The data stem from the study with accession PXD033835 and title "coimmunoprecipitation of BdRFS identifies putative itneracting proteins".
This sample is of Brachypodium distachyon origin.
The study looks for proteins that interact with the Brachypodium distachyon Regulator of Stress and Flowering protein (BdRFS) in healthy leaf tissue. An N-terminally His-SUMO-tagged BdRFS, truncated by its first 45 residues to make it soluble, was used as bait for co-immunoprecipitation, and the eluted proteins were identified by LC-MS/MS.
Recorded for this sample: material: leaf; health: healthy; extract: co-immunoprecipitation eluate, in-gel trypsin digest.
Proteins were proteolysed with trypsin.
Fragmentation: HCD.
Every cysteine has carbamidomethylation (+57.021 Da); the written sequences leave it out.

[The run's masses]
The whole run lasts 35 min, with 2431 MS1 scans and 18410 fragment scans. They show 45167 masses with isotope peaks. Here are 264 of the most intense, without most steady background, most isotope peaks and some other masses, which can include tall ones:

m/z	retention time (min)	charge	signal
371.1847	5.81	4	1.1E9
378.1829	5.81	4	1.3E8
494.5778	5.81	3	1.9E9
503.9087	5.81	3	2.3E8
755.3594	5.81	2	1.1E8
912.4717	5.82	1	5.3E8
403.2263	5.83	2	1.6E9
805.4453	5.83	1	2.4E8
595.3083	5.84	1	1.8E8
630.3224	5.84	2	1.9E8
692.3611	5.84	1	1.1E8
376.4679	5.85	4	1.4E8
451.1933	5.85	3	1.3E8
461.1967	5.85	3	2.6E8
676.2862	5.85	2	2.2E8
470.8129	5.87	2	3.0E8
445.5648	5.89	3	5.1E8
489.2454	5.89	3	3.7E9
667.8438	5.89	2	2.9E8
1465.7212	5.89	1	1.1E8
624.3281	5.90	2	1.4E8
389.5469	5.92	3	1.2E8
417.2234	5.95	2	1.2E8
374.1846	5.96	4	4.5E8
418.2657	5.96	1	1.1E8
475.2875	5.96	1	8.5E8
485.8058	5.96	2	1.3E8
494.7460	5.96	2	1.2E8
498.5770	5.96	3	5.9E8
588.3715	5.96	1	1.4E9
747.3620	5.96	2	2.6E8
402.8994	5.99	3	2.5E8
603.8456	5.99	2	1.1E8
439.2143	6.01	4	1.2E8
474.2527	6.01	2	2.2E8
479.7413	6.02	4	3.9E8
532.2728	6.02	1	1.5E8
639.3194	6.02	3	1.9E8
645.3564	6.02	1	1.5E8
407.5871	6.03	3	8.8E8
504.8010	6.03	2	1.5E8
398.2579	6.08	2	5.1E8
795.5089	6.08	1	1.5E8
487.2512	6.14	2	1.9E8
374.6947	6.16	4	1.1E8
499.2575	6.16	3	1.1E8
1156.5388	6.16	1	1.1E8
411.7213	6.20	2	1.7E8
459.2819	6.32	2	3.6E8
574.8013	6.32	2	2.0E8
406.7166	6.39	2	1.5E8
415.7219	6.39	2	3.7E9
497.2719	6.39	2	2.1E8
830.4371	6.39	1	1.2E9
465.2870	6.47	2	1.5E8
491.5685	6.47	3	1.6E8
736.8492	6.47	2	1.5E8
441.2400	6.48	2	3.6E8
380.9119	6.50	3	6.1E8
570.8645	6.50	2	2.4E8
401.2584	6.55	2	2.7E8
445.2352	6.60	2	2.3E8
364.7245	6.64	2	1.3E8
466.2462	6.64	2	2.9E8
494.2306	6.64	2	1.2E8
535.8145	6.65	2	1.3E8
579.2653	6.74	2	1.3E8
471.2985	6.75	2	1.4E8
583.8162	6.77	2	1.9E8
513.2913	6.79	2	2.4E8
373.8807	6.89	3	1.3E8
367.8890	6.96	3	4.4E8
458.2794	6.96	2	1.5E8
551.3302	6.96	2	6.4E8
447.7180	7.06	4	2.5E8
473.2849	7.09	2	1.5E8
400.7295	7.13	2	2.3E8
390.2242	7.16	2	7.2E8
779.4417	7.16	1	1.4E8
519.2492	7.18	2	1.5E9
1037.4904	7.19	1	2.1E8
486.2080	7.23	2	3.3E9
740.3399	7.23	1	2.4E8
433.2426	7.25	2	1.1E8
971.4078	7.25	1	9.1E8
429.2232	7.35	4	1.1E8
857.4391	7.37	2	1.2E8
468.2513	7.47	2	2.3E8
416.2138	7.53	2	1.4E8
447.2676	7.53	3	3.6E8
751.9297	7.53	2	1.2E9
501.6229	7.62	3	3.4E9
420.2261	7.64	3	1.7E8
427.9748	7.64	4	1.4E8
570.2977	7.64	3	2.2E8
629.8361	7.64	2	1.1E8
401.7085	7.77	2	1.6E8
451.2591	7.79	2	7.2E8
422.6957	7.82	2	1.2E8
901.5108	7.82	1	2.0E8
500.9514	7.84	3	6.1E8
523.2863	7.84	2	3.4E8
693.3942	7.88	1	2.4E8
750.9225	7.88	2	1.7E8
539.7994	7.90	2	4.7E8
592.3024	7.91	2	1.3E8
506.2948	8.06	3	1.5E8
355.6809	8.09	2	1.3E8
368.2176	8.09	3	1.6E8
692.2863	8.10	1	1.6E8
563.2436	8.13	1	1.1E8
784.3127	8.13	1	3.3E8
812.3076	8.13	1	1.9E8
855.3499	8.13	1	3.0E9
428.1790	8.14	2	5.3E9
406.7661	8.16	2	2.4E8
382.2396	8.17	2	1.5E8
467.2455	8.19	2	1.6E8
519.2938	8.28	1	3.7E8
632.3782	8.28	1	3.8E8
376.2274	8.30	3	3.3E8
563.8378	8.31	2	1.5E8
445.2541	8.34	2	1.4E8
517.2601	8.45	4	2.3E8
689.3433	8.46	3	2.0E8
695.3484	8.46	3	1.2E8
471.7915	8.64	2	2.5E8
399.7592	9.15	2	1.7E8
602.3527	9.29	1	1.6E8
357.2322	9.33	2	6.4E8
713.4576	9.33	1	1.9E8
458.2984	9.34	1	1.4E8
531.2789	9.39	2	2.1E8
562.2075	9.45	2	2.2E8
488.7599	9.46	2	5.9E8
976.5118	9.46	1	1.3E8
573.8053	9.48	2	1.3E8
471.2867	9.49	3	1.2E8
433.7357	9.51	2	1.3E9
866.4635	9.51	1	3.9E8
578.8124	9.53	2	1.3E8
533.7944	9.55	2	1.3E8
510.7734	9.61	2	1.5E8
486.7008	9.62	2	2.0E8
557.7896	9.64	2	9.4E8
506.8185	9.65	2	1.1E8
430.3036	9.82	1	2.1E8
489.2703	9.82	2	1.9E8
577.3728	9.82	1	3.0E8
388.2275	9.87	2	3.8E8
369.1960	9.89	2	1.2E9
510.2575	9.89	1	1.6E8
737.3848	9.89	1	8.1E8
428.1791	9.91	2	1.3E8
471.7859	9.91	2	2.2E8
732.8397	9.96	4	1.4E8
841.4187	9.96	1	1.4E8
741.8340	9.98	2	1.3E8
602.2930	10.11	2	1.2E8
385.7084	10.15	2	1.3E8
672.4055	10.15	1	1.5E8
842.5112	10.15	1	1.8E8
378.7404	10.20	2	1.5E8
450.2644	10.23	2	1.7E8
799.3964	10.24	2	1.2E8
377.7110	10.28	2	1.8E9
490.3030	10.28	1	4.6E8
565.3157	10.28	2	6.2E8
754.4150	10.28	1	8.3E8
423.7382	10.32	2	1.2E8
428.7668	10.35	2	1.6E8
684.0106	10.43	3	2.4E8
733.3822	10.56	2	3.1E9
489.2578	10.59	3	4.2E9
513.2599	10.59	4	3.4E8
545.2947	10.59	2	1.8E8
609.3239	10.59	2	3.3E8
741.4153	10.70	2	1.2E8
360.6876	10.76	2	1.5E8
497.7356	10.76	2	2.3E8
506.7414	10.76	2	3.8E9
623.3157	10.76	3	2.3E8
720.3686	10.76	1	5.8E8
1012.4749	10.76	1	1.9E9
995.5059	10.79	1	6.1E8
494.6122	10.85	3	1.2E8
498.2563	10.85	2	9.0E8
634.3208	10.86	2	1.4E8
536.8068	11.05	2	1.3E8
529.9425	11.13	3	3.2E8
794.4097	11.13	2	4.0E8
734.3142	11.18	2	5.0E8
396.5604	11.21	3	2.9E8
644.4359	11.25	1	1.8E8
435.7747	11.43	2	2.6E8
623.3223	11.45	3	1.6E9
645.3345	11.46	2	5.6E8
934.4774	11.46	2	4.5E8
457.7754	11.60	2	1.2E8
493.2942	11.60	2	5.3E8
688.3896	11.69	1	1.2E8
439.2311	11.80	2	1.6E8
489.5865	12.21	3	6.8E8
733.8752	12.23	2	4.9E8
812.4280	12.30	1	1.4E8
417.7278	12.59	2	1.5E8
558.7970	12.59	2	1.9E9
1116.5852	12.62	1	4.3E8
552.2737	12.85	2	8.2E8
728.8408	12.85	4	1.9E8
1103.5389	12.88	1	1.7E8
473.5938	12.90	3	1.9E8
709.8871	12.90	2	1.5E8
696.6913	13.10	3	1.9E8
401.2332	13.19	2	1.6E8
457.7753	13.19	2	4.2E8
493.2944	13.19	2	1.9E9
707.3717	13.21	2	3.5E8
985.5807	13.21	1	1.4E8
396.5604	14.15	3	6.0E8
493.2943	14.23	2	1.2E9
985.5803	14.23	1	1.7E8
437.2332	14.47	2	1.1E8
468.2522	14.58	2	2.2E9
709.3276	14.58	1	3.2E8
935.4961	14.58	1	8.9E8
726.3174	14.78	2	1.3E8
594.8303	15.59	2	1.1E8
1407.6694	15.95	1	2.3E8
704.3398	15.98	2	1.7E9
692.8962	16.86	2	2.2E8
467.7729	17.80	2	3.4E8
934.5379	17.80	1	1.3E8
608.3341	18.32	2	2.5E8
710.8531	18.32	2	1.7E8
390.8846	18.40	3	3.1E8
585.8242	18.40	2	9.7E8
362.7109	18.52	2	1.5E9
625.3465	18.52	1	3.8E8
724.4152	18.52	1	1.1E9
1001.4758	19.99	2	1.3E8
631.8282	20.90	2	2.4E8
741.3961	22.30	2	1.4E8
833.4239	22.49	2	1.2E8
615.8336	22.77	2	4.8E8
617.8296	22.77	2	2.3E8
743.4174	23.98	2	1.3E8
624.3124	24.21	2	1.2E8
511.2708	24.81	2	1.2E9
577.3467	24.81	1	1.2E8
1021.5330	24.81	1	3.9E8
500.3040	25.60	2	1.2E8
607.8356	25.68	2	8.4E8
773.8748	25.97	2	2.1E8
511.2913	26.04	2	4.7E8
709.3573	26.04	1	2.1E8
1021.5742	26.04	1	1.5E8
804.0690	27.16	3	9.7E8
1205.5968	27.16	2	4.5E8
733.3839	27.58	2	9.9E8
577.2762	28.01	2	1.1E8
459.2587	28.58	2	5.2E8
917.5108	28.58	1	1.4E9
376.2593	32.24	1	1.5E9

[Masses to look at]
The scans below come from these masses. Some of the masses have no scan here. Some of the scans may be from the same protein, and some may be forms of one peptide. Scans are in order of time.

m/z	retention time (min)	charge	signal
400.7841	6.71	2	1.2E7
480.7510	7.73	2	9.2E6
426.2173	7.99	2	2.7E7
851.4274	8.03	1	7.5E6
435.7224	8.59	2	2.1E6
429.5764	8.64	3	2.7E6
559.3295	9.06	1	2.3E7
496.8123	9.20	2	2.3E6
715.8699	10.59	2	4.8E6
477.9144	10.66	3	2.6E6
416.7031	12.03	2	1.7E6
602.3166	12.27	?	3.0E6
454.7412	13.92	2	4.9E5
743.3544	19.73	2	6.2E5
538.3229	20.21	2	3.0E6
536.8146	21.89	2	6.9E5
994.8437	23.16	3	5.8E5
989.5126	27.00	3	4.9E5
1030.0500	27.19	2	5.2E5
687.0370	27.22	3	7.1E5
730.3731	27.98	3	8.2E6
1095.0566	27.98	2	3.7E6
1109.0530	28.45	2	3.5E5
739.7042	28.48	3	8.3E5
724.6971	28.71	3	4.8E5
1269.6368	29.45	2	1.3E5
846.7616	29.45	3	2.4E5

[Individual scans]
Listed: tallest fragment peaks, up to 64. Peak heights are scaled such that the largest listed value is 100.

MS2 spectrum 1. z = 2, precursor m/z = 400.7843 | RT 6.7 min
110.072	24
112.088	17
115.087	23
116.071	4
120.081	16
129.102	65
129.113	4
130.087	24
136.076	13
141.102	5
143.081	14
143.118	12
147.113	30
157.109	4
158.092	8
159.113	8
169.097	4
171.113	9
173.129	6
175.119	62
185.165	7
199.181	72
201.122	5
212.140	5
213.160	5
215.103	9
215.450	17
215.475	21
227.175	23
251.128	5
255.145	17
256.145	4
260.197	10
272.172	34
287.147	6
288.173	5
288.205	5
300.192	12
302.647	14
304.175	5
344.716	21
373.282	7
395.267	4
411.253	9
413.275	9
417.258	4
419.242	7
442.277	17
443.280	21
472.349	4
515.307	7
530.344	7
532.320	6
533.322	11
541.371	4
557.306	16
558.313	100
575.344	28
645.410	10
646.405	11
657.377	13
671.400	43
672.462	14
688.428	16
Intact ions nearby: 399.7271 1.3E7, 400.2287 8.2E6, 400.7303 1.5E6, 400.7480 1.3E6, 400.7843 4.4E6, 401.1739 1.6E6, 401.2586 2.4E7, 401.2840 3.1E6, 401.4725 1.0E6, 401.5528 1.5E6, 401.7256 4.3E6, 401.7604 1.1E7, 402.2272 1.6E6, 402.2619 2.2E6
What it could be:
#1 KSLVLLK | 90%
Annotation: 147.113 = y1, 260.197 = y2, 373.282 = y3, 472.349 = y4, 672.462 = y6, 541.371 = b5, 129.102 = y1-H2O, 130.087 = y1-NH3

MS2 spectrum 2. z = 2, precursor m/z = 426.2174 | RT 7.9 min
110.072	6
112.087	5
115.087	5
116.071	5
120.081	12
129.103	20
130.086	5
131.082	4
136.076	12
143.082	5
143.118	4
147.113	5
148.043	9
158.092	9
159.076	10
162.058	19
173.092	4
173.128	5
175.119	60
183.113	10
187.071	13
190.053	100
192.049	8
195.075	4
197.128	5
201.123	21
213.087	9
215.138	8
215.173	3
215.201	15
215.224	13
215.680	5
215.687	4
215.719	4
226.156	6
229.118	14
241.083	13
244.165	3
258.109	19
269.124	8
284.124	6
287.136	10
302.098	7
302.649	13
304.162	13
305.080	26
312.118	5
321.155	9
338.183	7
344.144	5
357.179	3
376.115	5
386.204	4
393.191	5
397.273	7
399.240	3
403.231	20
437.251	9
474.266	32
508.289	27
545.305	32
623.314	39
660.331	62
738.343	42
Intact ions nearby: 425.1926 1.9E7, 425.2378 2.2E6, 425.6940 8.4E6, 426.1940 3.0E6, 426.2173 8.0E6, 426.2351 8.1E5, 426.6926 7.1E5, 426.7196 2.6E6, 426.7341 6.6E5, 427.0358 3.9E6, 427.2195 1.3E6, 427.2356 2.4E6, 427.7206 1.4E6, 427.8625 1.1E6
What it could be:
#1 IDDAVYR | 99%
Annotation: 175.119 = y1, 338.183 = y2, 437.251 = y3, 508.289 = y4, 623.314 = y5, 738.343 = y6, 229.118 = b2, 344.144 = b3, 158.092 = y1-NH3, 321.155 = y2-NH3, 201.123 = a2, 302.098 = internal-DDA, 112.087 = imm(R-NH3), 136.076 = imm(Y)

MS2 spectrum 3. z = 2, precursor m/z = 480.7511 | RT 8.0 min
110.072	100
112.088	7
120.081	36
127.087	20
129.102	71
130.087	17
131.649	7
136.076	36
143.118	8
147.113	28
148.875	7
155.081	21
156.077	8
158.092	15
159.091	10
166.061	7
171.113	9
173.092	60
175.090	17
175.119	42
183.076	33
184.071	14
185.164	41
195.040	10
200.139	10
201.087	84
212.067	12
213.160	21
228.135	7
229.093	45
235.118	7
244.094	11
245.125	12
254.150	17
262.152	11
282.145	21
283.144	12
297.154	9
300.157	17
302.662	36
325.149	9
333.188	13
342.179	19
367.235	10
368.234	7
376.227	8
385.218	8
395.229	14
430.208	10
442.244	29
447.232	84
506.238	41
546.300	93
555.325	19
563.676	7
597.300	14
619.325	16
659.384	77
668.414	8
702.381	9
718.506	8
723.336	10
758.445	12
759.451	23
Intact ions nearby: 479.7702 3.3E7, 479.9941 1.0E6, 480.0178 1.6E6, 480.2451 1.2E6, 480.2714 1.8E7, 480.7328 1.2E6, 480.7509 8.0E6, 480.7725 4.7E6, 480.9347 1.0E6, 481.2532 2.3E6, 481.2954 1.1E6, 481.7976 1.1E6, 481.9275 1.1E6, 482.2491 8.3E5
What it could be:
#1 NNIIPM(+15.99)SR | 90%
Annotation: 175.119 = y1, 262.152 = y2, 506.238 = y4, 619.325 = y5, 229.093 = b2, 342.179 = b3, 158.092 = y1-NH3, 245.125 = y2-NH3, 442.244 = y4-CH4SO, 555.325 = y5-CH4SO, 668.414 = y6-CH4SO, 212.067 = b2-NH3, 325.149 = b3-NH3, 112.088 = imm(R-NH3)
Probably mixed in: EAVLVNASR (2+), giving 201.087 = b2, 300.157 = b3, 333.188 = y3, 447.232 = y4, 546.300 = y5, 659.384 = y6

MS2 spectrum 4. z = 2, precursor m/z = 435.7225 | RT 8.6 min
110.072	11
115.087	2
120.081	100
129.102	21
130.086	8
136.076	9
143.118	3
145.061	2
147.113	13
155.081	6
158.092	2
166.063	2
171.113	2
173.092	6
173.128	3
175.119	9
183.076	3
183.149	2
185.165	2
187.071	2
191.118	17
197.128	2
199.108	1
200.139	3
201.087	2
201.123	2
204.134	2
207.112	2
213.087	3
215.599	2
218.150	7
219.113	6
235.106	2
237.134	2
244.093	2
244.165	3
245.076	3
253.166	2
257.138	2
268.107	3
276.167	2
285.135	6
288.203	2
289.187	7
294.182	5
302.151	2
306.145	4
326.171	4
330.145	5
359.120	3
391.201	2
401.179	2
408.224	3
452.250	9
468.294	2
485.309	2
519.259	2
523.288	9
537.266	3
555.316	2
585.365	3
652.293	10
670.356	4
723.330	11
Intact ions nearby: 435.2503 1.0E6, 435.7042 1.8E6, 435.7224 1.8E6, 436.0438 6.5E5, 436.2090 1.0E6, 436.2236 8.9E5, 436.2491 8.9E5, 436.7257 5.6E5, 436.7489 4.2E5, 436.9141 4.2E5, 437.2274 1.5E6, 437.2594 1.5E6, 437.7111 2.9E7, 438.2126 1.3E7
What it could be:
#1 EAFAYAAK | 99%
Annotation: 147.113 = y1, 218.150 = y2, 289.187 = y3, 452.250 = y4, 523.288 = y5, 670.356 = y6, 201.087 = b2, 129.102 = y1-H2O, 130.086 = y1-NH3, 200.139 = y2-H2O, 201.123 = y2-NH3, 183.076 = b2-H2O, 330.145 = b3-H2O, 401.179 = b4-H2O, 173.092 = a2, 207.112 = internal-AY-CO, 235.106 = internal-AY, 306.145 = internal-AYA, 120.081 = imm(F), 136.076 = imm(Y)
Probably mixed in: FADENFK (2+), giving 219.113 = b2, 294.182 = y2, 408.224 = y3, 537.266 = y4, 652.293 = y5, 723.330 = y6

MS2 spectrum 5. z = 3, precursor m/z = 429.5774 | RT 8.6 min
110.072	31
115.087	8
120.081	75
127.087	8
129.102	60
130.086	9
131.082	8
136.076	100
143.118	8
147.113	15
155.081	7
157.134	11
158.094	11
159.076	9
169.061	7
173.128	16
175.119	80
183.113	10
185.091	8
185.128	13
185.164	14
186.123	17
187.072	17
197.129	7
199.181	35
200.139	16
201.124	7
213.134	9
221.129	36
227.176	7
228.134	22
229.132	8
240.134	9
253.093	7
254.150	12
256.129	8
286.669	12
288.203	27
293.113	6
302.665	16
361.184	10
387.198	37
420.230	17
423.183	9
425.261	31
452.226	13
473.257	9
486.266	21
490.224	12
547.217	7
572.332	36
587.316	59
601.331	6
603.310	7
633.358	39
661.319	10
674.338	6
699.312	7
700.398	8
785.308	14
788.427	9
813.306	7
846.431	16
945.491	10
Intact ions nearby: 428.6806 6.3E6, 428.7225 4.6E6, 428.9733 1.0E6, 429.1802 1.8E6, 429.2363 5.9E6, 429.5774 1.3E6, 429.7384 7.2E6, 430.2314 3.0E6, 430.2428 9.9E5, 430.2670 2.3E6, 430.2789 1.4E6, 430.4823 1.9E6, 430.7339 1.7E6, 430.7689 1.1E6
What it could be:
#1 INIVGKEEVER as its M+1 isotope | 65%
Annotation: 175.119 = y1, 661.319 = y5, 846.431 = y7, 945.491 = y8, 473.257 = y8(2+), 228.134 = b2, 158.094 = y1-NH3, 200.139 = a2

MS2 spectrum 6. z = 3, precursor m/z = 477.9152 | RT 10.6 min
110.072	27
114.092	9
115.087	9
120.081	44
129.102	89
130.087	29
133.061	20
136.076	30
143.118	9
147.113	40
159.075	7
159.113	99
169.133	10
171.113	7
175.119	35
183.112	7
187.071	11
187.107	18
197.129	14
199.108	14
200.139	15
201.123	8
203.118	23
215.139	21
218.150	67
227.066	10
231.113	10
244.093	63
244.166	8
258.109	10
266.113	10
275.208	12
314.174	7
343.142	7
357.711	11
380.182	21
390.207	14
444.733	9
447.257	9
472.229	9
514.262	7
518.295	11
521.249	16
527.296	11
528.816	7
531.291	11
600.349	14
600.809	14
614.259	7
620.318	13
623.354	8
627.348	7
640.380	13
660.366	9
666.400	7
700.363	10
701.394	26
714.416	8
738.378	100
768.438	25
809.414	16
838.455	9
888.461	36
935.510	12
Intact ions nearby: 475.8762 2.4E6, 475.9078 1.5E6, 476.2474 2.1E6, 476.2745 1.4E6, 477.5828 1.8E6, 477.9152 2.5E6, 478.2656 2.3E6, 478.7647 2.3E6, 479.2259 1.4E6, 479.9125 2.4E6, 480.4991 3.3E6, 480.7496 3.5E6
What it could be:
#1 SVDQLPMNVGDKK as its M+1 isotope | 95%
Annotation: 147.113 = y1, 275.208 = y2, 447.257 = y4, 660.366 = y6, 888.461 = y8, 444.733 = y8(2+), 187.107 = b2, 129.102 = y1-H2O, 130.087 = y1-NH3, 159.113 = a2, 343.142 = internal-PMN, 614.259 = internal-PMNVGD

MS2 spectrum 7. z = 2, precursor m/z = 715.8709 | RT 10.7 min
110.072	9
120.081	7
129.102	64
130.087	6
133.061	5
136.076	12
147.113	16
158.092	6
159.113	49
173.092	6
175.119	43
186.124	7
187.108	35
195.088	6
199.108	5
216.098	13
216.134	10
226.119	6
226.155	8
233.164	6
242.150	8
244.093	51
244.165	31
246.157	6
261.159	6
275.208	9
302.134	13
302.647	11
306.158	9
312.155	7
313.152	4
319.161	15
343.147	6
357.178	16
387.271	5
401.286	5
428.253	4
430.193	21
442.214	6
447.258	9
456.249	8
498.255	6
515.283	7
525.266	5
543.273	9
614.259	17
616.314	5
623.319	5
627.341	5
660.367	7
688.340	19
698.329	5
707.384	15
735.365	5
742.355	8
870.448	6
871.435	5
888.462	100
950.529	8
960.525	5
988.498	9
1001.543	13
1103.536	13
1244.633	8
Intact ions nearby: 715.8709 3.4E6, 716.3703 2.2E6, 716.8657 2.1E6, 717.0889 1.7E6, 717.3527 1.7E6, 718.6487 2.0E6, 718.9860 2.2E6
What it could be:
#1 SVDQLPMNVGDKK | 99%
Annotation: 147.113 = y1, 275.208 = y2, 447.258 = y4, 660.367 = y6, 888.462 = y8, 1001.543 = y9, 1244.633 = y11, 187.108 = b2, 302.134 = b3, 430.193 = b4, 543.273 = b5, 129.102 = y1-H2O, 130.087 = y1-NH3, 870.448 = y8-H2O, 871.435 = y8-NH3, 525.266 = b5-H2O, 159.113 = a2, 515.283 = a5, 357.178 = internal-DQL, 442.214 = internal-PMNV, 456.249 = internal-VDQL, 614.259 = internal-PMNVGD

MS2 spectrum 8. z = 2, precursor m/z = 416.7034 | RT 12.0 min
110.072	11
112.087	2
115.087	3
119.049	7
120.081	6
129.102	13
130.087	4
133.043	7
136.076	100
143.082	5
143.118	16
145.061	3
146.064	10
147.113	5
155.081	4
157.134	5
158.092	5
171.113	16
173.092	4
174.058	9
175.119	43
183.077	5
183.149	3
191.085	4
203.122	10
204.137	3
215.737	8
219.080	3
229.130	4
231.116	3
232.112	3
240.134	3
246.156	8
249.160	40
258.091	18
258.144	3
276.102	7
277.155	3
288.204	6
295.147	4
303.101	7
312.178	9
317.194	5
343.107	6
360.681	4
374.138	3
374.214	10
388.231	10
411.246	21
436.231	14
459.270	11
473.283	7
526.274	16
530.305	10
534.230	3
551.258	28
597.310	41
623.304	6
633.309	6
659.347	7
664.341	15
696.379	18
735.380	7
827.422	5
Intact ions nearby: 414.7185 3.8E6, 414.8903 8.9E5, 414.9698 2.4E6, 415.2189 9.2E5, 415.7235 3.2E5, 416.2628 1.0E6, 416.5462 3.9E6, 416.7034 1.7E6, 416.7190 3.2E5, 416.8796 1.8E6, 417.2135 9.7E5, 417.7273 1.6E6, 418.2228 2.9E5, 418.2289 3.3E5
What it could be:
#1 (+42.01)-MEAAAAAR | 99%
Annotation: 175.119 = y1, 246.156 = y2, 317.194 = y3, 388.231 = y4, 459.270 = y5, 530.305 = y6, 659.347 = y7, 174.058 = b1, 303.101 = b2, 374.138 = b3, 158.092 = y1-NH3, 229.130 = y2-NH3, 146.064 = a1, 112.087 = imm(R-NH3)

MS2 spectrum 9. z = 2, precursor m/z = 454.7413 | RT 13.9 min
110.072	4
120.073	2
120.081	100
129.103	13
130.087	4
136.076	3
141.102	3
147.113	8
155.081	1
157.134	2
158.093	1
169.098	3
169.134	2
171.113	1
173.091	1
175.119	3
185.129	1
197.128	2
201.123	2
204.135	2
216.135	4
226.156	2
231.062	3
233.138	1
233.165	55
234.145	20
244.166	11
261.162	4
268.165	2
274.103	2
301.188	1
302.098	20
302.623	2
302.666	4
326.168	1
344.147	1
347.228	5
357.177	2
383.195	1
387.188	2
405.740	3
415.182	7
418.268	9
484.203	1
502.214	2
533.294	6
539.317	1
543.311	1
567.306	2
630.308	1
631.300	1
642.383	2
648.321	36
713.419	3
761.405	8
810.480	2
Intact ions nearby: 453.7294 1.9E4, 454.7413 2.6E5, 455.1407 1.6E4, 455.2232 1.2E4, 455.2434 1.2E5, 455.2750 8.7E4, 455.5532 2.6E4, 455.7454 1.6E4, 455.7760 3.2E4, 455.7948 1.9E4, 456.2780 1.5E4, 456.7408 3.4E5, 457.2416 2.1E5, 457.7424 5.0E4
What it could be:
#1 FIDDALSK | 99%
Annotation: 147.113 = y1, 234.145 = y2, 347.228 = y3, 418.268 = y4, 533.294 = y5, 648.321 = y6, 761.405 = y7, 261.162 = b2, 129.103 = y1-H2O, 130.087 = y1-NH3, 216.135 = y2-H2O, 201.123 = y4-NH3(2+), 630.308 = y6-H2O, 631.300 = y6-NH3, 233.165 = a2, 157.134 = internal-AL-CO, 185.129 = internal-AL, 231.062 = internal-DD, 302.098 = internal-DDA, 344.147 = internal-IDD, 387.188 = internal-DALS, 415.182 = internal-IDDA, 120.081 = imm(F)

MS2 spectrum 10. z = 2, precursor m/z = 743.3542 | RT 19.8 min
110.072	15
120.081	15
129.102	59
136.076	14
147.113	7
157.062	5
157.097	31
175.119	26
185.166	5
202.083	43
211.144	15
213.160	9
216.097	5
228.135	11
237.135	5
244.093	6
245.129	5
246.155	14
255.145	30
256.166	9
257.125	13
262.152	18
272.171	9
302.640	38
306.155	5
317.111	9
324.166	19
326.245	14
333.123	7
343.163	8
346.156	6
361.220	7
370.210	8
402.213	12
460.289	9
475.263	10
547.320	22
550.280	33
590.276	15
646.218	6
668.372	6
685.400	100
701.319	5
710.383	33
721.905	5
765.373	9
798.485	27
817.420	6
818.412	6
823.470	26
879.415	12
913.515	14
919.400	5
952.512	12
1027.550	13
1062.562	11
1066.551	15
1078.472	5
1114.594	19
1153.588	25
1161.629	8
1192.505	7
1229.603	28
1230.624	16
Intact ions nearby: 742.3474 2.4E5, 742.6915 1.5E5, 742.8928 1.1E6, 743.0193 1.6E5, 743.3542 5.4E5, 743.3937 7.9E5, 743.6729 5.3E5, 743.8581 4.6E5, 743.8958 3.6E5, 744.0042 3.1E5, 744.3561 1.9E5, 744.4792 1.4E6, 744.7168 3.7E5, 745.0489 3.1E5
What it could be:
#1 SGGMSNELYSTIAR | 99%
Annotation: 175.119 = y1, 246.155 = y2, 460.289 = y4, 547.320 = y5, 710.383 = y6, 823.470 = y7, 952.512 = y8, 1066.551 = y9, 1153.588 = y10, 202.083 = b3, 333.123 = b4, 646.218 = b7-NH3, 136.076 = imm(Y)

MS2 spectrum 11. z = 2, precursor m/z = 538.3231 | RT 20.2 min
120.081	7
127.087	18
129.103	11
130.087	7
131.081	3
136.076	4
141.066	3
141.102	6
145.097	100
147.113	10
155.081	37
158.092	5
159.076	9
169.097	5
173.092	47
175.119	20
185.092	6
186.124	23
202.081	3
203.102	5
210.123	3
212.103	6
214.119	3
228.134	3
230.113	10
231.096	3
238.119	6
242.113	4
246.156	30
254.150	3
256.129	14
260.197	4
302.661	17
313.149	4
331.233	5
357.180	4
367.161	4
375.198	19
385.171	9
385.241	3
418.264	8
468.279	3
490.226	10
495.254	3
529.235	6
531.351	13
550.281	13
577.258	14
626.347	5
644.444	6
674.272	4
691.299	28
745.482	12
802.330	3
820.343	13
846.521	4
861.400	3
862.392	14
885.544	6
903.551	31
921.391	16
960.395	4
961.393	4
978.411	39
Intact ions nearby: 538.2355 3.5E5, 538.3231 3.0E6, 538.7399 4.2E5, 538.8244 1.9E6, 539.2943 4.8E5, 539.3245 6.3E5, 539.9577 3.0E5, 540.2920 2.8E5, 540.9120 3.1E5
What it could be:
#1 TAGTTILSAIK | 99%
Annotation: 147.113 = y1, 260.197 = y2, 331.233 = y3, 418.264 = y4, 531.351 = y5, 745.482 = y7, 903.551 = y9, 173.092 = b2, 230.113 = b3, 129.103 = y1-H2O, 130.087 = y1-NH3, 885.544 = y9-H2O, 155.081 = b2-H2O, 212.103 = b3-H2O, 313.149 = b4-H2O, 145.097 = a2, 131.081 = internal-GT-CO, 141.066 = internal-GT-H2O, 159.076 = internal-GT, 185.092 = internal-TT-H2O, 203.102 = internal-TT

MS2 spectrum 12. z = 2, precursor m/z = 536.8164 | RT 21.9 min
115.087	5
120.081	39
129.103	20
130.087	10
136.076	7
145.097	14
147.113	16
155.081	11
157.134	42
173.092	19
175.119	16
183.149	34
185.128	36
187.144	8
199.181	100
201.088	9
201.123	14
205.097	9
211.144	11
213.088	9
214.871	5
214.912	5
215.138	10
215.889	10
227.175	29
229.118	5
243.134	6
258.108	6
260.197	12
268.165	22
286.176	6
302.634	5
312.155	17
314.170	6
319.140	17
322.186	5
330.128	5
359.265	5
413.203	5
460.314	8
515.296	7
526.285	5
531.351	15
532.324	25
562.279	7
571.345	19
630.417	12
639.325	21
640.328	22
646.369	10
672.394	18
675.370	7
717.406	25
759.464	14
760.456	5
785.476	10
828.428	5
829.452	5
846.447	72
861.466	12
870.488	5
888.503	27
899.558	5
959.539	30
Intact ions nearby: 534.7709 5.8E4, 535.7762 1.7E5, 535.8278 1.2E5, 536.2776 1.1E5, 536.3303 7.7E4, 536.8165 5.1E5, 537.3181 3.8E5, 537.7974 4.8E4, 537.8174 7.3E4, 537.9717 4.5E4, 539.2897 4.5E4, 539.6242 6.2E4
What it could be:
#1 IAEEVASLLK | 99%
Annotation: 147.113 = y1, 260.197 = y2, 460.314 = y4, 531.351 = y5, 630.417 = y6, 759.464 = y7, 888.503 = y8, 959.539 = y9, 185.128 = b2, 314.170 = b3, 129.103 = y1-H2O, 130.087 = y1-NH3, 870.488 = y8-H2O, 157.134 = a2, 286.176 = a3, 330.128 = internal-AEE
Probably mixed in: ATLLTPDVLK (2+), giving 173.092 = b2, 359.265 = y3, 571.345 = y5, 672.394 = y6, 785.476 = y7

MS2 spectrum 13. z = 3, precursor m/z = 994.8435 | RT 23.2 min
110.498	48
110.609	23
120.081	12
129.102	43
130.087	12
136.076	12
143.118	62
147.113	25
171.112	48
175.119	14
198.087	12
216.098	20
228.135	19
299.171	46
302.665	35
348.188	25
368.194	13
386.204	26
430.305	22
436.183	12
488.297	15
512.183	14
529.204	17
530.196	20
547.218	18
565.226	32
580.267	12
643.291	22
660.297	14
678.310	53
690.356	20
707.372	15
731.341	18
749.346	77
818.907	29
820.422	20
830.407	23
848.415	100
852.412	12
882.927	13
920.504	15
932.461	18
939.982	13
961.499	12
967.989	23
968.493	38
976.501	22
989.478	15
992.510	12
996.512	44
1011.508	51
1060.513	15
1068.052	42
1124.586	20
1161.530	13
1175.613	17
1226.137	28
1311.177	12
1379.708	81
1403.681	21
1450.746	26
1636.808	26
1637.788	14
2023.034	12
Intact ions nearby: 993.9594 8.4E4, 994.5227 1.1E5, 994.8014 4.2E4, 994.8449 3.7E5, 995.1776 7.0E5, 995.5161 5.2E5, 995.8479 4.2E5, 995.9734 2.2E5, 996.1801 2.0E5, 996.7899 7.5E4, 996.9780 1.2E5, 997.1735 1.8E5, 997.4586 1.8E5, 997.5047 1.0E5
What it could be:
#1 AVQSM(+15.99)TTLISGLQGEAPSGFAGRPYVGGSK | 99%
Annotation: 147.113 = y1, 348.188 = y4, 707.372 = y7, 920.504 = y9, 1379.708 = y14, 690.356 = y14(2+), 1450.746 = y15, 1636.808 = y17, 818.907 = y17(2+), 882.927 = y18(2+), 967.989 = y20(2+), 1011.508 = y21(2+), 1068.052 = y22(2+), 1124.586 = y23(2+), 171.112 = b2, 299.171 = b3, 386.204 = b4, 848.415 = b8, 961.499 = b9, 129.102 = y1-H2O, 130.087 = y1-NH3, 368.194 = b4-H2O, 830.407 = b8-H2O, 143.118 = a2, 820.422 = a8, 198.087 = internal-QS-H2O, 216.098 = internal-QS, 228.135 = internal-VQ, 120.081 = imm(F), 136.076 = imm(Y), 968.493 = y20(2+) M+1

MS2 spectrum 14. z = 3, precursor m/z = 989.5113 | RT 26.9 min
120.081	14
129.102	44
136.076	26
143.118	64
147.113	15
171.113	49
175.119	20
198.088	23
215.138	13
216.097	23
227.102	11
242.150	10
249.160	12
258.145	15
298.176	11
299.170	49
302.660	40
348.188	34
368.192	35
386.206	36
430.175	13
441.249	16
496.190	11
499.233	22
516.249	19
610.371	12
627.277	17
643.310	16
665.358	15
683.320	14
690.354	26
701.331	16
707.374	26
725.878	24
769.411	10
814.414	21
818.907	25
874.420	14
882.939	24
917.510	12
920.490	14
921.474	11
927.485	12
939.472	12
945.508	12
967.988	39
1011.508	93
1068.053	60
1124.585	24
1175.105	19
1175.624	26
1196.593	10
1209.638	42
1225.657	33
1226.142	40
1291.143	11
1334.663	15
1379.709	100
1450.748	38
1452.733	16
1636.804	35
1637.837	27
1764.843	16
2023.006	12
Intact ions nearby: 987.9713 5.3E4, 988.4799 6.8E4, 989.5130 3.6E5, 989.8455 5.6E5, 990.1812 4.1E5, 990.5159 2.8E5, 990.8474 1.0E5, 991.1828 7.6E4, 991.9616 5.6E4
Compared with scan 13, the neutral mass is about 16.00 Da lighter. Recurring here: that scan's y15, y17, y17(2+), y18(2+), y20(2+), y21(2+), y22(2+) and y23(2+). Moved by the same mass: that scan's b9 to 945.508.
What it could be:
#1 AVQSMTTLISGLQGEAPSGFAGRPYVGGSK | 99%
Annotation: 147.113 = y1, 348.188 = y4, 707.374 = y7, 920.490 = y9, 1379.709 = y14, 690.354 = y14(2+), 1450.748 = y15, 725.878 = y15(2+), 1636.804 = y17, 818.907 = y17(2+), 1764.843 = y18, 882.939 = y18(2+), 939.472 = y19(2+), 967.988 = y20(2+), 1011.508 = y21(2+), 1068.053 = y22(2+), 1124.585 = y23(2+), 1175.105 = y24(2+), 1225.657 = y25(2+), 1291.143 = y26(2+), 1334.663 = y27(2+), 171.113 = b2, 299.170 = b3, 386.206 = b4, 945.508 = b9, 129.102 = y1-H2O, 874.420 = y18-NH3(2+), 368.192 = b4-H2O, 499.233 = b5-H2O, 701.331 = b7-H2O, 814.414 = b8-H2O, 927.485 = b9-H2O, 143.118 = a2, 917.510 = a9, 198.088 = internal-QS-H2O, 215.138 = internal-TL, 216.097 = internal-QS, 242.150 = internal-LQ, 258.145 = internal-ISG, 120.081 = imm(F), 136.076 = imm(Y)

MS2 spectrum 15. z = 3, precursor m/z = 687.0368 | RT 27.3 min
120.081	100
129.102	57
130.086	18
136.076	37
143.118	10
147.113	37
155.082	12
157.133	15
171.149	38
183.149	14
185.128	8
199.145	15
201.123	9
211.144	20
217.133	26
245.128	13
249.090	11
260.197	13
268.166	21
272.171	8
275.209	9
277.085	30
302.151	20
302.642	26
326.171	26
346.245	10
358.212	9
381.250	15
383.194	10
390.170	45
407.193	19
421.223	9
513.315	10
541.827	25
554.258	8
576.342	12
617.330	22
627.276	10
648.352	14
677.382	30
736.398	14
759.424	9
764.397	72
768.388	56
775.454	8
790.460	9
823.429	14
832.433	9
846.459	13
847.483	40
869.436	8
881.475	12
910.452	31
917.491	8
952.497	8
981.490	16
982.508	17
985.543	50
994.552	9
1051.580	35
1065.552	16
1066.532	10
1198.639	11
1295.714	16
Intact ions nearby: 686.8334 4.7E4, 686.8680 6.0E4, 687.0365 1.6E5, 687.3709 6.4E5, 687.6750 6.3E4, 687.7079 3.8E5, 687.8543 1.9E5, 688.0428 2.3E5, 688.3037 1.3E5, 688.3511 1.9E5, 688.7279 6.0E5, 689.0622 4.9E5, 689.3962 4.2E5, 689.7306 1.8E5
What it could be:
#1 KYDPLFPFGFGLTTEAKK | 99%
Annotation: 147.113 = y1, 275.209 = y2, 346.245 = y3, 576.342 = y5, 677.382 = y6, 790.460 = y7, 847.483 = y8, 994.552 = y9, 1051.580 = y10, 1198.639 = y11, 1295.714 = y12, 648.352 = y12(2+), 407.193 = b3, 617.330 = b5, 764.397 = b6, 1065.552 = b9, 129.102 = y1-H2O, 130.086 = y1-NH3, 390.170 = b3-NH3, 736.398 = a6, 183.149 = internal-PL-CO, 211.144 = internal-PL, 217.133 = internal-FP-CO, 245.128 = internal-FP, 302.151 = internal-PFG, 326.171 = internal-DPL, 358.212 = internal-PLF, 120.081 = imm(F), 136.076 = imm(Y)

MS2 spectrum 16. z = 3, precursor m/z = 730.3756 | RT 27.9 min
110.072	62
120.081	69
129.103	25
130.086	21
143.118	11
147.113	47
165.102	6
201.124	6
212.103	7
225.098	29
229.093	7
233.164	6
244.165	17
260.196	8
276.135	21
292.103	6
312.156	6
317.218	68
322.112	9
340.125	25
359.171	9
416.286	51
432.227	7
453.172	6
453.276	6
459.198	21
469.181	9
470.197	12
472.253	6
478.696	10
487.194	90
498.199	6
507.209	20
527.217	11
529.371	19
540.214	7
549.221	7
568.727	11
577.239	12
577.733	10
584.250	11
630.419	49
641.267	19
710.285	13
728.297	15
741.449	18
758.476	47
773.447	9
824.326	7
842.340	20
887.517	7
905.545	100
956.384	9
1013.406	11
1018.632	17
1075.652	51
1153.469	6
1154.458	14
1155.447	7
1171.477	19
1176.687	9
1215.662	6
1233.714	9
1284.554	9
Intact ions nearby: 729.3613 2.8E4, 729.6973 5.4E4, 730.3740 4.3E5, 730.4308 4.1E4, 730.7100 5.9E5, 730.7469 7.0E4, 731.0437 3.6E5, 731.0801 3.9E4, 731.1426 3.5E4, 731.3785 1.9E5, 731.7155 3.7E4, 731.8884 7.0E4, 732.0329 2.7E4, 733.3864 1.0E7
What it could be:
#1 HSDFPGSNNGTGLFQTIVGLK | 99%
Annotation: 147.113 = y1, 260.196 = y2, 317.218 = y3, 416.286 = y4, 529.371 = y5, 630.419 = y6, 758.476 = y7, 905.545 = y8, 453.276 = y8(2+), 1018.632 = y9, 1075.652 = y10, 1233.714 = y12, 225.098 = b2, 340.125 = b3, 487.194 = b4, 584.250 = b5, 641.267 = b6, 728.297 = b7, 842.340 = b8, 956.384 = b9, 478.696 = b9(2+), 1013.406 = b10, 507.209 = b10(2+), 1171.477 = b12, 1284.554 = b13, 129.103 = y1-H2O, 130.086 = y1-NH3, 741.449 = y7-NH3, 322.112 = b3-H2O, 469.181 = b4-H2O, 710.285 = b7-H2O, 824.326 = b8-H2O, 498.199 = b10-H2O(2+), 549.221 = b11-NH3(2+), 1153.469 = b12-H2O, 1154.458 = b12-NH3, 577.239 = b12-H2O(2+), 577.733 = b12-NH3(2+), 459.198 = a4, 229.093 = internal-NN, 276.135 = internal-FQ, 470.197 = internal-PGSNN, 527.217 = internal-PGSNNG, 110.072 = imm(H), 120.081 = imm(F)

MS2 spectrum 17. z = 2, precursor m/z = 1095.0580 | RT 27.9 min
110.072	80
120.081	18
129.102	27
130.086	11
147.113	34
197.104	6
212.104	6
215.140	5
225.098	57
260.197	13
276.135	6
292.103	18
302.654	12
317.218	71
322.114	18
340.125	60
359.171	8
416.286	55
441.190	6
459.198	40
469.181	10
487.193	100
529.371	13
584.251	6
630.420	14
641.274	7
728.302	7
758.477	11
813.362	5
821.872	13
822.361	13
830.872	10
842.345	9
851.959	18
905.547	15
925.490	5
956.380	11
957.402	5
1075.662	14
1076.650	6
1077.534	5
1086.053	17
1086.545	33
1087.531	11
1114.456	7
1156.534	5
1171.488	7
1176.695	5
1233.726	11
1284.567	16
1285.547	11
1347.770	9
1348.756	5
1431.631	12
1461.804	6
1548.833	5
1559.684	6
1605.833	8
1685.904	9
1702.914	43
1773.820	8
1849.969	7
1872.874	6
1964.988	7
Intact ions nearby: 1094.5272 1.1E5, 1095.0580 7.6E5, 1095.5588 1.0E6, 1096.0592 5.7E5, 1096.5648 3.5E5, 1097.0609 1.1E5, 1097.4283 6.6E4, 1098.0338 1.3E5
Same neutral mass as scan 16, at another charge and at about the same time. Shared peaks include that scan's y3, y4, y5, y6, y7, y8, y10 and y12.
What it could be:
#1 HSDFPGSNNGTGLFQTIVGLK | 99%
Annotation: 147.113 = y1, 260.197 = y2, 317.218 = y3, 416.286 = y4, 529.371 = y5, 630.420 = y6, 758.477 = y7, 905.547 = y8, 1075.662 = y10, 1176.695 = y11, 1233.726 = y12, 1347.770 = y13, 1461.804 = y14, 1548.833 = y15, 1702.914 = y17, 851.959 = y17(2+), 1849.969 = y18, 925.490 = y18(2+), 1964.988 = y19, 225.098 = b2, 340.125 = b3, 487.193 = b4, 584.251 = b5, 641.274 = b6, 728.302 = b7, 842.345 = b8, 956.380 = b9, 1114.456 = b11, 1171.488 = b12, 1284.567 = b13, 1431.631 = b14, 1559.684 = b15, 830.872 = b16(2+), 1773.820 = b17, 1872.874 = b18, 129.102 = y1-H2O, 130.086 = y1-NH3, 1685.904 = y17-NH3, 322.114 = b3-H2O, 469.181 = b4-H2O, 821.872 = b16-H2O(2+), 822.361 = b16-NH3(2+), 197.104 = a2, 459.198 = a4, 1086.053 = precursor-H2O(2+), 1086.545 = precursor-NH3(2+), 215.140 = internal-TI, 276.135 = internal-FQ, 110.072 = imm(H), 120.081 = imm(F)

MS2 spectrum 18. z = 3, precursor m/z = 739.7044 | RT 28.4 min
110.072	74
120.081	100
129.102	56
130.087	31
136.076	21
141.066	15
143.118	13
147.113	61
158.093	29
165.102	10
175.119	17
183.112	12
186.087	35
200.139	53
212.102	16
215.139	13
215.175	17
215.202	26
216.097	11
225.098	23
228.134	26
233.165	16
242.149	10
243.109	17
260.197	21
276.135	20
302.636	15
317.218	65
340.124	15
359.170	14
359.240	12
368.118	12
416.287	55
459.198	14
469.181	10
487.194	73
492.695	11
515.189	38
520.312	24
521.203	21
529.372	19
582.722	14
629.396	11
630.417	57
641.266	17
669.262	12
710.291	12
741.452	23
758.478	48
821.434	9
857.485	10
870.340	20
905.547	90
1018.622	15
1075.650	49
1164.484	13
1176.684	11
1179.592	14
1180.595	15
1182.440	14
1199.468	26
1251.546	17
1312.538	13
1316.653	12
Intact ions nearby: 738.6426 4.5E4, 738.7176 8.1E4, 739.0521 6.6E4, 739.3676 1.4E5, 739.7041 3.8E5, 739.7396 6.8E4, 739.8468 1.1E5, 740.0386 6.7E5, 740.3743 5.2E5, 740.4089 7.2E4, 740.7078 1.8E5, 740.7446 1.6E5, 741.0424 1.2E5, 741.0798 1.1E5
Compared with scan 16, the neutral mass is about 27.99 Da heavier. The peaks in common include that scan's y3, y4, y5, y6, y7, y8, y9 and y10. Moved by the same mass, divided by the ion's charge: that scan's b8 to 870.340, b9(2+) to 492.695, b10(2+) to 521.203, b12 to 1199.468.
What it could be:
#1 HSDFPGS(+27.99)NNGTGLFQTIVGLK | 85%
Annotation: 147.113 = y1, 260.197 = y2, 317.218 = y3, 416.287 = y4, 529.372 = y5, 630.417 = y6, 758.478 = y7, 905.547 = y8, 1018.622 = y9, 1075.650 = y10, 1176.684 = y11, 225.098 = b2, 340.124 = b3, 487.194 = b4, 641.266 = b6, 870.340 = b8, 492.695 = b9(2+), 521.203 = b10(2+), 1199.468 = b12, 129.102 = y1-H2O, 130.087 = y1-NH3, 741.452 = y7-NH3, 469.181 = b4-H2O, 1182.440 = b12-NH3, 459.198 = a4, 215.139 = internal-TI, 216.097 = internal-GTG, 276.135 = internal-FQ, 110.072 = imm(H), 120.081 = imm(F)

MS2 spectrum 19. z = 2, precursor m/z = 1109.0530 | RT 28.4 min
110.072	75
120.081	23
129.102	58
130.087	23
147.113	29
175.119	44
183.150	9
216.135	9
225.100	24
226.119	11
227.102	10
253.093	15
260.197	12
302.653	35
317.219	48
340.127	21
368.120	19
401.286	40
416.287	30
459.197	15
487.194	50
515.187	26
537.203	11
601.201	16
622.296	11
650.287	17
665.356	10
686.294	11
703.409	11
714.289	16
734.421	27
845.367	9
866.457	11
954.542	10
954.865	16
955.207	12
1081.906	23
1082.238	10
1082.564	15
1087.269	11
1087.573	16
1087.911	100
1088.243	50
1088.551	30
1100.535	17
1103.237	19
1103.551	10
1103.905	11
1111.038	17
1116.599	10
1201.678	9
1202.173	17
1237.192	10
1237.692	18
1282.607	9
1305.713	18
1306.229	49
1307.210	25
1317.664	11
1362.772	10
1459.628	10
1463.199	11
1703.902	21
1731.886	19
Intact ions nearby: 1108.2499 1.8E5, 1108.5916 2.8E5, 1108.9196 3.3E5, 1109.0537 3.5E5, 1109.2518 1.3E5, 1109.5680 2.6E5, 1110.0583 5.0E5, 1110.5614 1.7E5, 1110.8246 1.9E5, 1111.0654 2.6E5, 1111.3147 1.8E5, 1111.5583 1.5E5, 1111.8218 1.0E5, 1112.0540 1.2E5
What it could be:
#1 HSDFPGS(+27.99)NNGTGLFQTIVGLK | 15%
#2 HS(+27.99)DFPGSNNGTGLFQTIVGLK | 10%
#3 HSDFPGSNNGT(+27.99)GLFQTIVGLK | 10%
Annotation (best match): 147.113 = y1, 260.197 = y2, 317.219 = y3, 416.287 = y4, 225.100 = b2, 340.127 = b3, 487.194 = b4, 1459.628 = b14, 129.102 = y1-H2O, 130.087 = y1-NH3, 459.197 = a4, 1100.535 = precursor-NH3(2+), 110.072 = imm(H), 120.081 = imm(F)

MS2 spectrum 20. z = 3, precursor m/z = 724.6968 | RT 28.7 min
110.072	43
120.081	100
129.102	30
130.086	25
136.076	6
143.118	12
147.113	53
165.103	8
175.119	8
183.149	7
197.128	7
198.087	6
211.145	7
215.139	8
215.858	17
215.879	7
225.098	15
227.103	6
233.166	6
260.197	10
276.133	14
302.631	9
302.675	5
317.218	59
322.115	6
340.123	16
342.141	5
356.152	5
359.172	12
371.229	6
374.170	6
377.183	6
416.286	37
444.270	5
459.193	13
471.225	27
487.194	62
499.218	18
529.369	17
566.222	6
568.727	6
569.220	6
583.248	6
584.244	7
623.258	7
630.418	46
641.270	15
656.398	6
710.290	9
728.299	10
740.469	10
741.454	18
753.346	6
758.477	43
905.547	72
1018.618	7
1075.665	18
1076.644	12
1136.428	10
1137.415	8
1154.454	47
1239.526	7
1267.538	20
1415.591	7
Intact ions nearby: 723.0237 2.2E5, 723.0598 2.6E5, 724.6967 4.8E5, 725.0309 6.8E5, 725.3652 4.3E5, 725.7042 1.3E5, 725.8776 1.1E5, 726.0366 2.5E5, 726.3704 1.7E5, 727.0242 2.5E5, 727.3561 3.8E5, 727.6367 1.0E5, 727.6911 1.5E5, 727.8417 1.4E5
What it could be:
#1 HSDFPGSNN(-17.03)GTGLFQTIVGLK | 35%
#2 HSDFPGSN(-17.03)NGTGLFQTIVGLK | 35%
Annotation (best match): 147.113 = y1, 260.197 = y2, 317.218 = y3, 416.286 = y4, 529.369 = y5, 630.418 = y6, 758.477 = y7, 905.547 = y8, 1018.618 = y9, 1075.665 = y10, 225.098 = b2, 340.123 = b3, 487.194 = b4, 584.244 = b5, 641.270 = b6, 728.299 = b7, 1154.454 = b12, 1267.538 = b13, 129.102 = y1-H2O, 130.086 = y1-NH3, 740.469 = y7-H2O, 741.454 = y7-NH3, 371.229 = y7-NH3(2+), 444.270 = y8-H2O(2+), 322.115 = b3-H2O, 623.258 = b6-H2O, 710.290 = b7-H2O, 1136.428 = b12-H2O, 1137.415 = b12-NH3, 568.727 = b12-H2O(2+), 569.220 = b12-NH3(2+), 197.128 = internal-TI-H2O, 215.139 = internal-TI, 276.133 = internal-FQ, 359.172 = internal-FQT-H2O, 377.183 = internal-FQT, 110.072 = imm(H), 120.081 = imm(F)

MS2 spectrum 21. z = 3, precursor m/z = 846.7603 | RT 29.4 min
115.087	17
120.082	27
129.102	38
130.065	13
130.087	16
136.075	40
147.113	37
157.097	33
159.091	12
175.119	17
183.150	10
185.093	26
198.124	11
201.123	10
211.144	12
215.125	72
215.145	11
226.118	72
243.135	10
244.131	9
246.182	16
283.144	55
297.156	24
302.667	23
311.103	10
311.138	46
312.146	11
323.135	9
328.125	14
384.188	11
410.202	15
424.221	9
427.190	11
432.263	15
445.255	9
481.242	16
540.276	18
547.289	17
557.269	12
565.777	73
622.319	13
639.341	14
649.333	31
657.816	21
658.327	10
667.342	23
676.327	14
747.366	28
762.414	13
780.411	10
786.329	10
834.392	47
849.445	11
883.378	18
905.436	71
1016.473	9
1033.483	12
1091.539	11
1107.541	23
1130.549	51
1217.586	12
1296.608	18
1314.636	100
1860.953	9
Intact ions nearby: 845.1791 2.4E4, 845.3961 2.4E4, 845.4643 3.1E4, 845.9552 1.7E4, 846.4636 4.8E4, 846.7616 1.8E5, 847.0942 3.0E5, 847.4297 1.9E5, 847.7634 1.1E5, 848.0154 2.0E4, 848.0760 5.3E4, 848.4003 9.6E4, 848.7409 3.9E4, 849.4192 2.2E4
What it could be:
#1 YFIGSVLSGGGSVPSPQASAEDWVK | 99%
Annotation: 147.113 = y1, 246.182 = y2, 432.263 = y3, 547.289 = y4, 676.327 = y5, 747.366 = y6, 834.392 = y7, 905.436 = y8, 1033.483 = y9, 1130.549 = y10, 565.777 = y10(2+), 1217.586 = y11, 1314.636 = y12, 657.816 = y12(2+), 311.138 = b2, 424.221 = b3, 481.242 = b4, 667.342 = b6, 129.102 = y1-H2O, 130.087 = y1-NH3, 658.327 = y5-H2O, 1016.473 = y9-NH3, 557.269 = y10-NH3(2+), 1296.608 = y12-H2O, 649.333 = b6-H2O, 762.414 = b7-H2O, 849.445 = b8-H2O, 1107.541 = b12-H2O, 283.144 = a2, 157.097 = internal-PS-CO, 185.093 = internal-PS, 198.124 = internal-PQ-CO, 201.123 = internal-LS, 226.118 = internal-PQ, 244.131 = internal-GSV, 297.156 = internal-PQA, 384.188 = internal-SPQA, 410.202 = internal-PSPQ, 120.082 = imm(F), 136.075 = imm(Y), 159.091 = imm(W)

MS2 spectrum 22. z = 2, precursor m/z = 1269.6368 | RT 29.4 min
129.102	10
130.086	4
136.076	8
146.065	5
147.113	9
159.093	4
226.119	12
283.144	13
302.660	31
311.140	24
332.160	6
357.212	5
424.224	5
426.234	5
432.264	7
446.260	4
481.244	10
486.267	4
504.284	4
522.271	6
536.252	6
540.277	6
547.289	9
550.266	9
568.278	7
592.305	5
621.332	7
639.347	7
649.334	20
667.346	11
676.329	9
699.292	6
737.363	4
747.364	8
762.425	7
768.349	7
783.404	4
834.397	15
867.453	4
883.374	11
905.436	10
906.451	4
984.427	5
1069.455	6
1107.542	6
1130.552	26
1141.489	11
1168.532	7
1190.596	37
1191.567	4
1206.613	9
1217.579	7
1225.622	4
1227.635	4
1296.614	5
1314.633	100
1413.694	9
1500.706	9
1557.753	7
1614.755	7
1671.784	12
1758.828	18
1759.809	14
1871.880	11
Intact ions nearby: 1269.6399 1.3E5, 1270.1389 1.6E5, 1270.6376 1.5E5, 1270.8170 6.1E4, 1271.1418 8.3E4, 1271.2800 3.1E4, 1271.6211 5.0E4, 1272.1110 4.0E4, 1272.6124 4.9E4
The same neutral mass as scan 21, at another charge and at about the same time. Shared peaks include that scan's y4, y5, y6, y7, y8, y10, y11 and y12.
What it could be:
#1 YFIGSVLSGGGSVPSPQASAEDWVK | 99%
Annotation: 147.113 = y1, 432.264 = y3, 547.289 = y4, 676.329 = y5, 747.364 = y6, 834.397 = y7, 905.436 = y8, 1130.552 = y10, 1217.579 = y11, 1314.633 = y12, 1413.694 = y13, 1500.706 = y14, 1557.753 = y15, 1614.755 = y16, 1671.784 = y17, 1758.828 = y18, 1871.880 = y19, 311.140 = b2, 424.224 = b3, 481.244 = b4, 568.278 = b5, 667.346 = b6, 867.453 = b8, 129.102 = y1-H2O, 130.086 = y1-NH3, 1296.614 = y12-H2O, 550.266 = b5-H2O, 649.334 = b6-H2O, 762.425 = b7-H2O, 1107.542 = b12-H2O, 1206.613 = b13-H2O, 283.144 = a2, 639.347 = a6, 226.119 = internal-PQ, 357.212 = internal-IGSV, 136.076 = imm(Y), 159.093 = imm(W)

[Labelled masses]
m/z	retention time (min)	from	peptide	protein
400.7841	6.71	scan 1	KSLVLLK	Beta-glucosidase (I1GNA2)
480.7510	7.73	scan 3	NNIIPM(+15.99)SR	Beta-glucosidase (I1GNA2)
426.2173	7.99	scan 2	IDDAVYR	Beta-glucosidase (I1GNA2)
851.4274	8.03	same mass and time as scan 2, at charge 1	IDDAVYR	Beta-glucosidase (I1GNA2)
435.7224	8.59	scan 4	EAFAYAAK	NAD-dependent epimerase/dehydratase domain-containing protein (I1GX77)
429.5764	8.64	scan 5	INIVGKEEVER as its M+1 isotope (uncertain)	Haloacid dehalogenase-like hydrolase domain-containing protein (A0A0Q3P9P9), if the peptide is right
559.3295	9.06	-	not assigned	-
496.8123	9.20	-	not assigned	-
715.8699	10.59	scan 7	SVDQLPMNVGDKK	Beta-glucosidase (I1GNA2)
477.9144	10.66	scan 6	SVDQLPMNVGDKK as its M+1 isotope	Beta-glucosidase (I1GNA2)
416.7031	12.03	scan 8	(+42.01)-MEAAAAAR	NAD-dependent epimerase/dehydratase domain-containing protein (I1GX77)
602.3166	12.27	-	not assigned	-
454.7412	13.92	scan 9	FIDDALSK	Haloacid dehalogenase-like hydrolase domain-containing protein (A0A0Q3P9P9)
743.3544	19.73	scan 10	SGGMSNELYSTIAR	ATP citrate synthase (I1HET7)
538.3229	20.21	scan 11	TAGTTILSAIK	Beta-glucosidase (I1GNA2)
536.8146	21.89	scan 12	IAEEVASLLK	Haloacid dehalogenase-like hydrolase domain-containing protein (A0A0Q3P9P9)
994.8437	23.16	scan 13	AVQSM(+15.99)TTLISGLQGEAPSGFAGRPYVGGSK	Beta-glucosidase (I1GNA2)
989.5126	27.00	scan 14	AVQSMTTLISGLQGEAPSGFAGRPYVGGSK	Beta-glucosidase (I1GNA2)
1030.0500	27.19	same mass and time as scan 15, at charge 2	KYDPLFPFGFGLTTEAKK	Beta-glucosidase (I1GNA2)
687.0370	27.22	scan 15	KYDPLFPFGFGLTTEAKK	Beta-glucosidase (I1GNA2)
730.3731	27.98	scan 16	HSDFPGSNNGTGLFQTIVGLK	Phosphoribulokinase (I1ICV8)
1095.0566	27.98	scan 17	HSDFPGSNNGTGLFQTIVGLK	Phosphoribulokinase (I1ICV8)
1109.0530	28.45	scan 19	HSDFPGS(+27.99)NNGTGLFQTIVGLK (only a guess)	Phosphoribulokinase (I1ICV8), if the peptide is right
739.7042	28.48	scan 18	HSDFPGS(+27.99)NNGTGLFQTIVGLK	Phosphoribulokinase (I1ICV8)
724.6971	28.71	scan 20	HSDFPGSNN(-17.03)GTGLFQTIVGLK (only a guess)	Phosphoribulokinase (I1ICV8), if the peptide is right
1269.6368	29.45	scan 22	YFIGSVLSGGGSVPSPQASAEDWVK	Beta-glucosidase (I1GNA2)
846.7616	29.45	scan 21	YFIGSVLSGGGSVPSPQASAEDWVK	Beta-glucosidase (I1GNA2)

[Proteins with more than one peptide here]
- Scans 1, 2, 3, 6, 7, 11, 13, 14, 15, 21 and 22: 8 peptides of Beta-glucosidase (LOC100822901, I1GNA2). These scans cover residues 70-94, 191-220, 355-369, 408-414, 463-473 and 595-624 of its 624 residues.
- Scans 4 and 8: 2 peptides of NAD-dependent epimerase/dehydratase domain-containing protein (LOC100822207, I1GX77). These scans cover residues 1-8 and 175-182 of its 323 residues.
- Scans 9 and 12: 2 peptides of Haloacid dehalogenase-like hydrolase domain-containing protein (LOC100829963, A0A0Q3P9P9). These scans cover residues 179-186 and 264-273 of its 377 residues. Scan 5 may belong here too.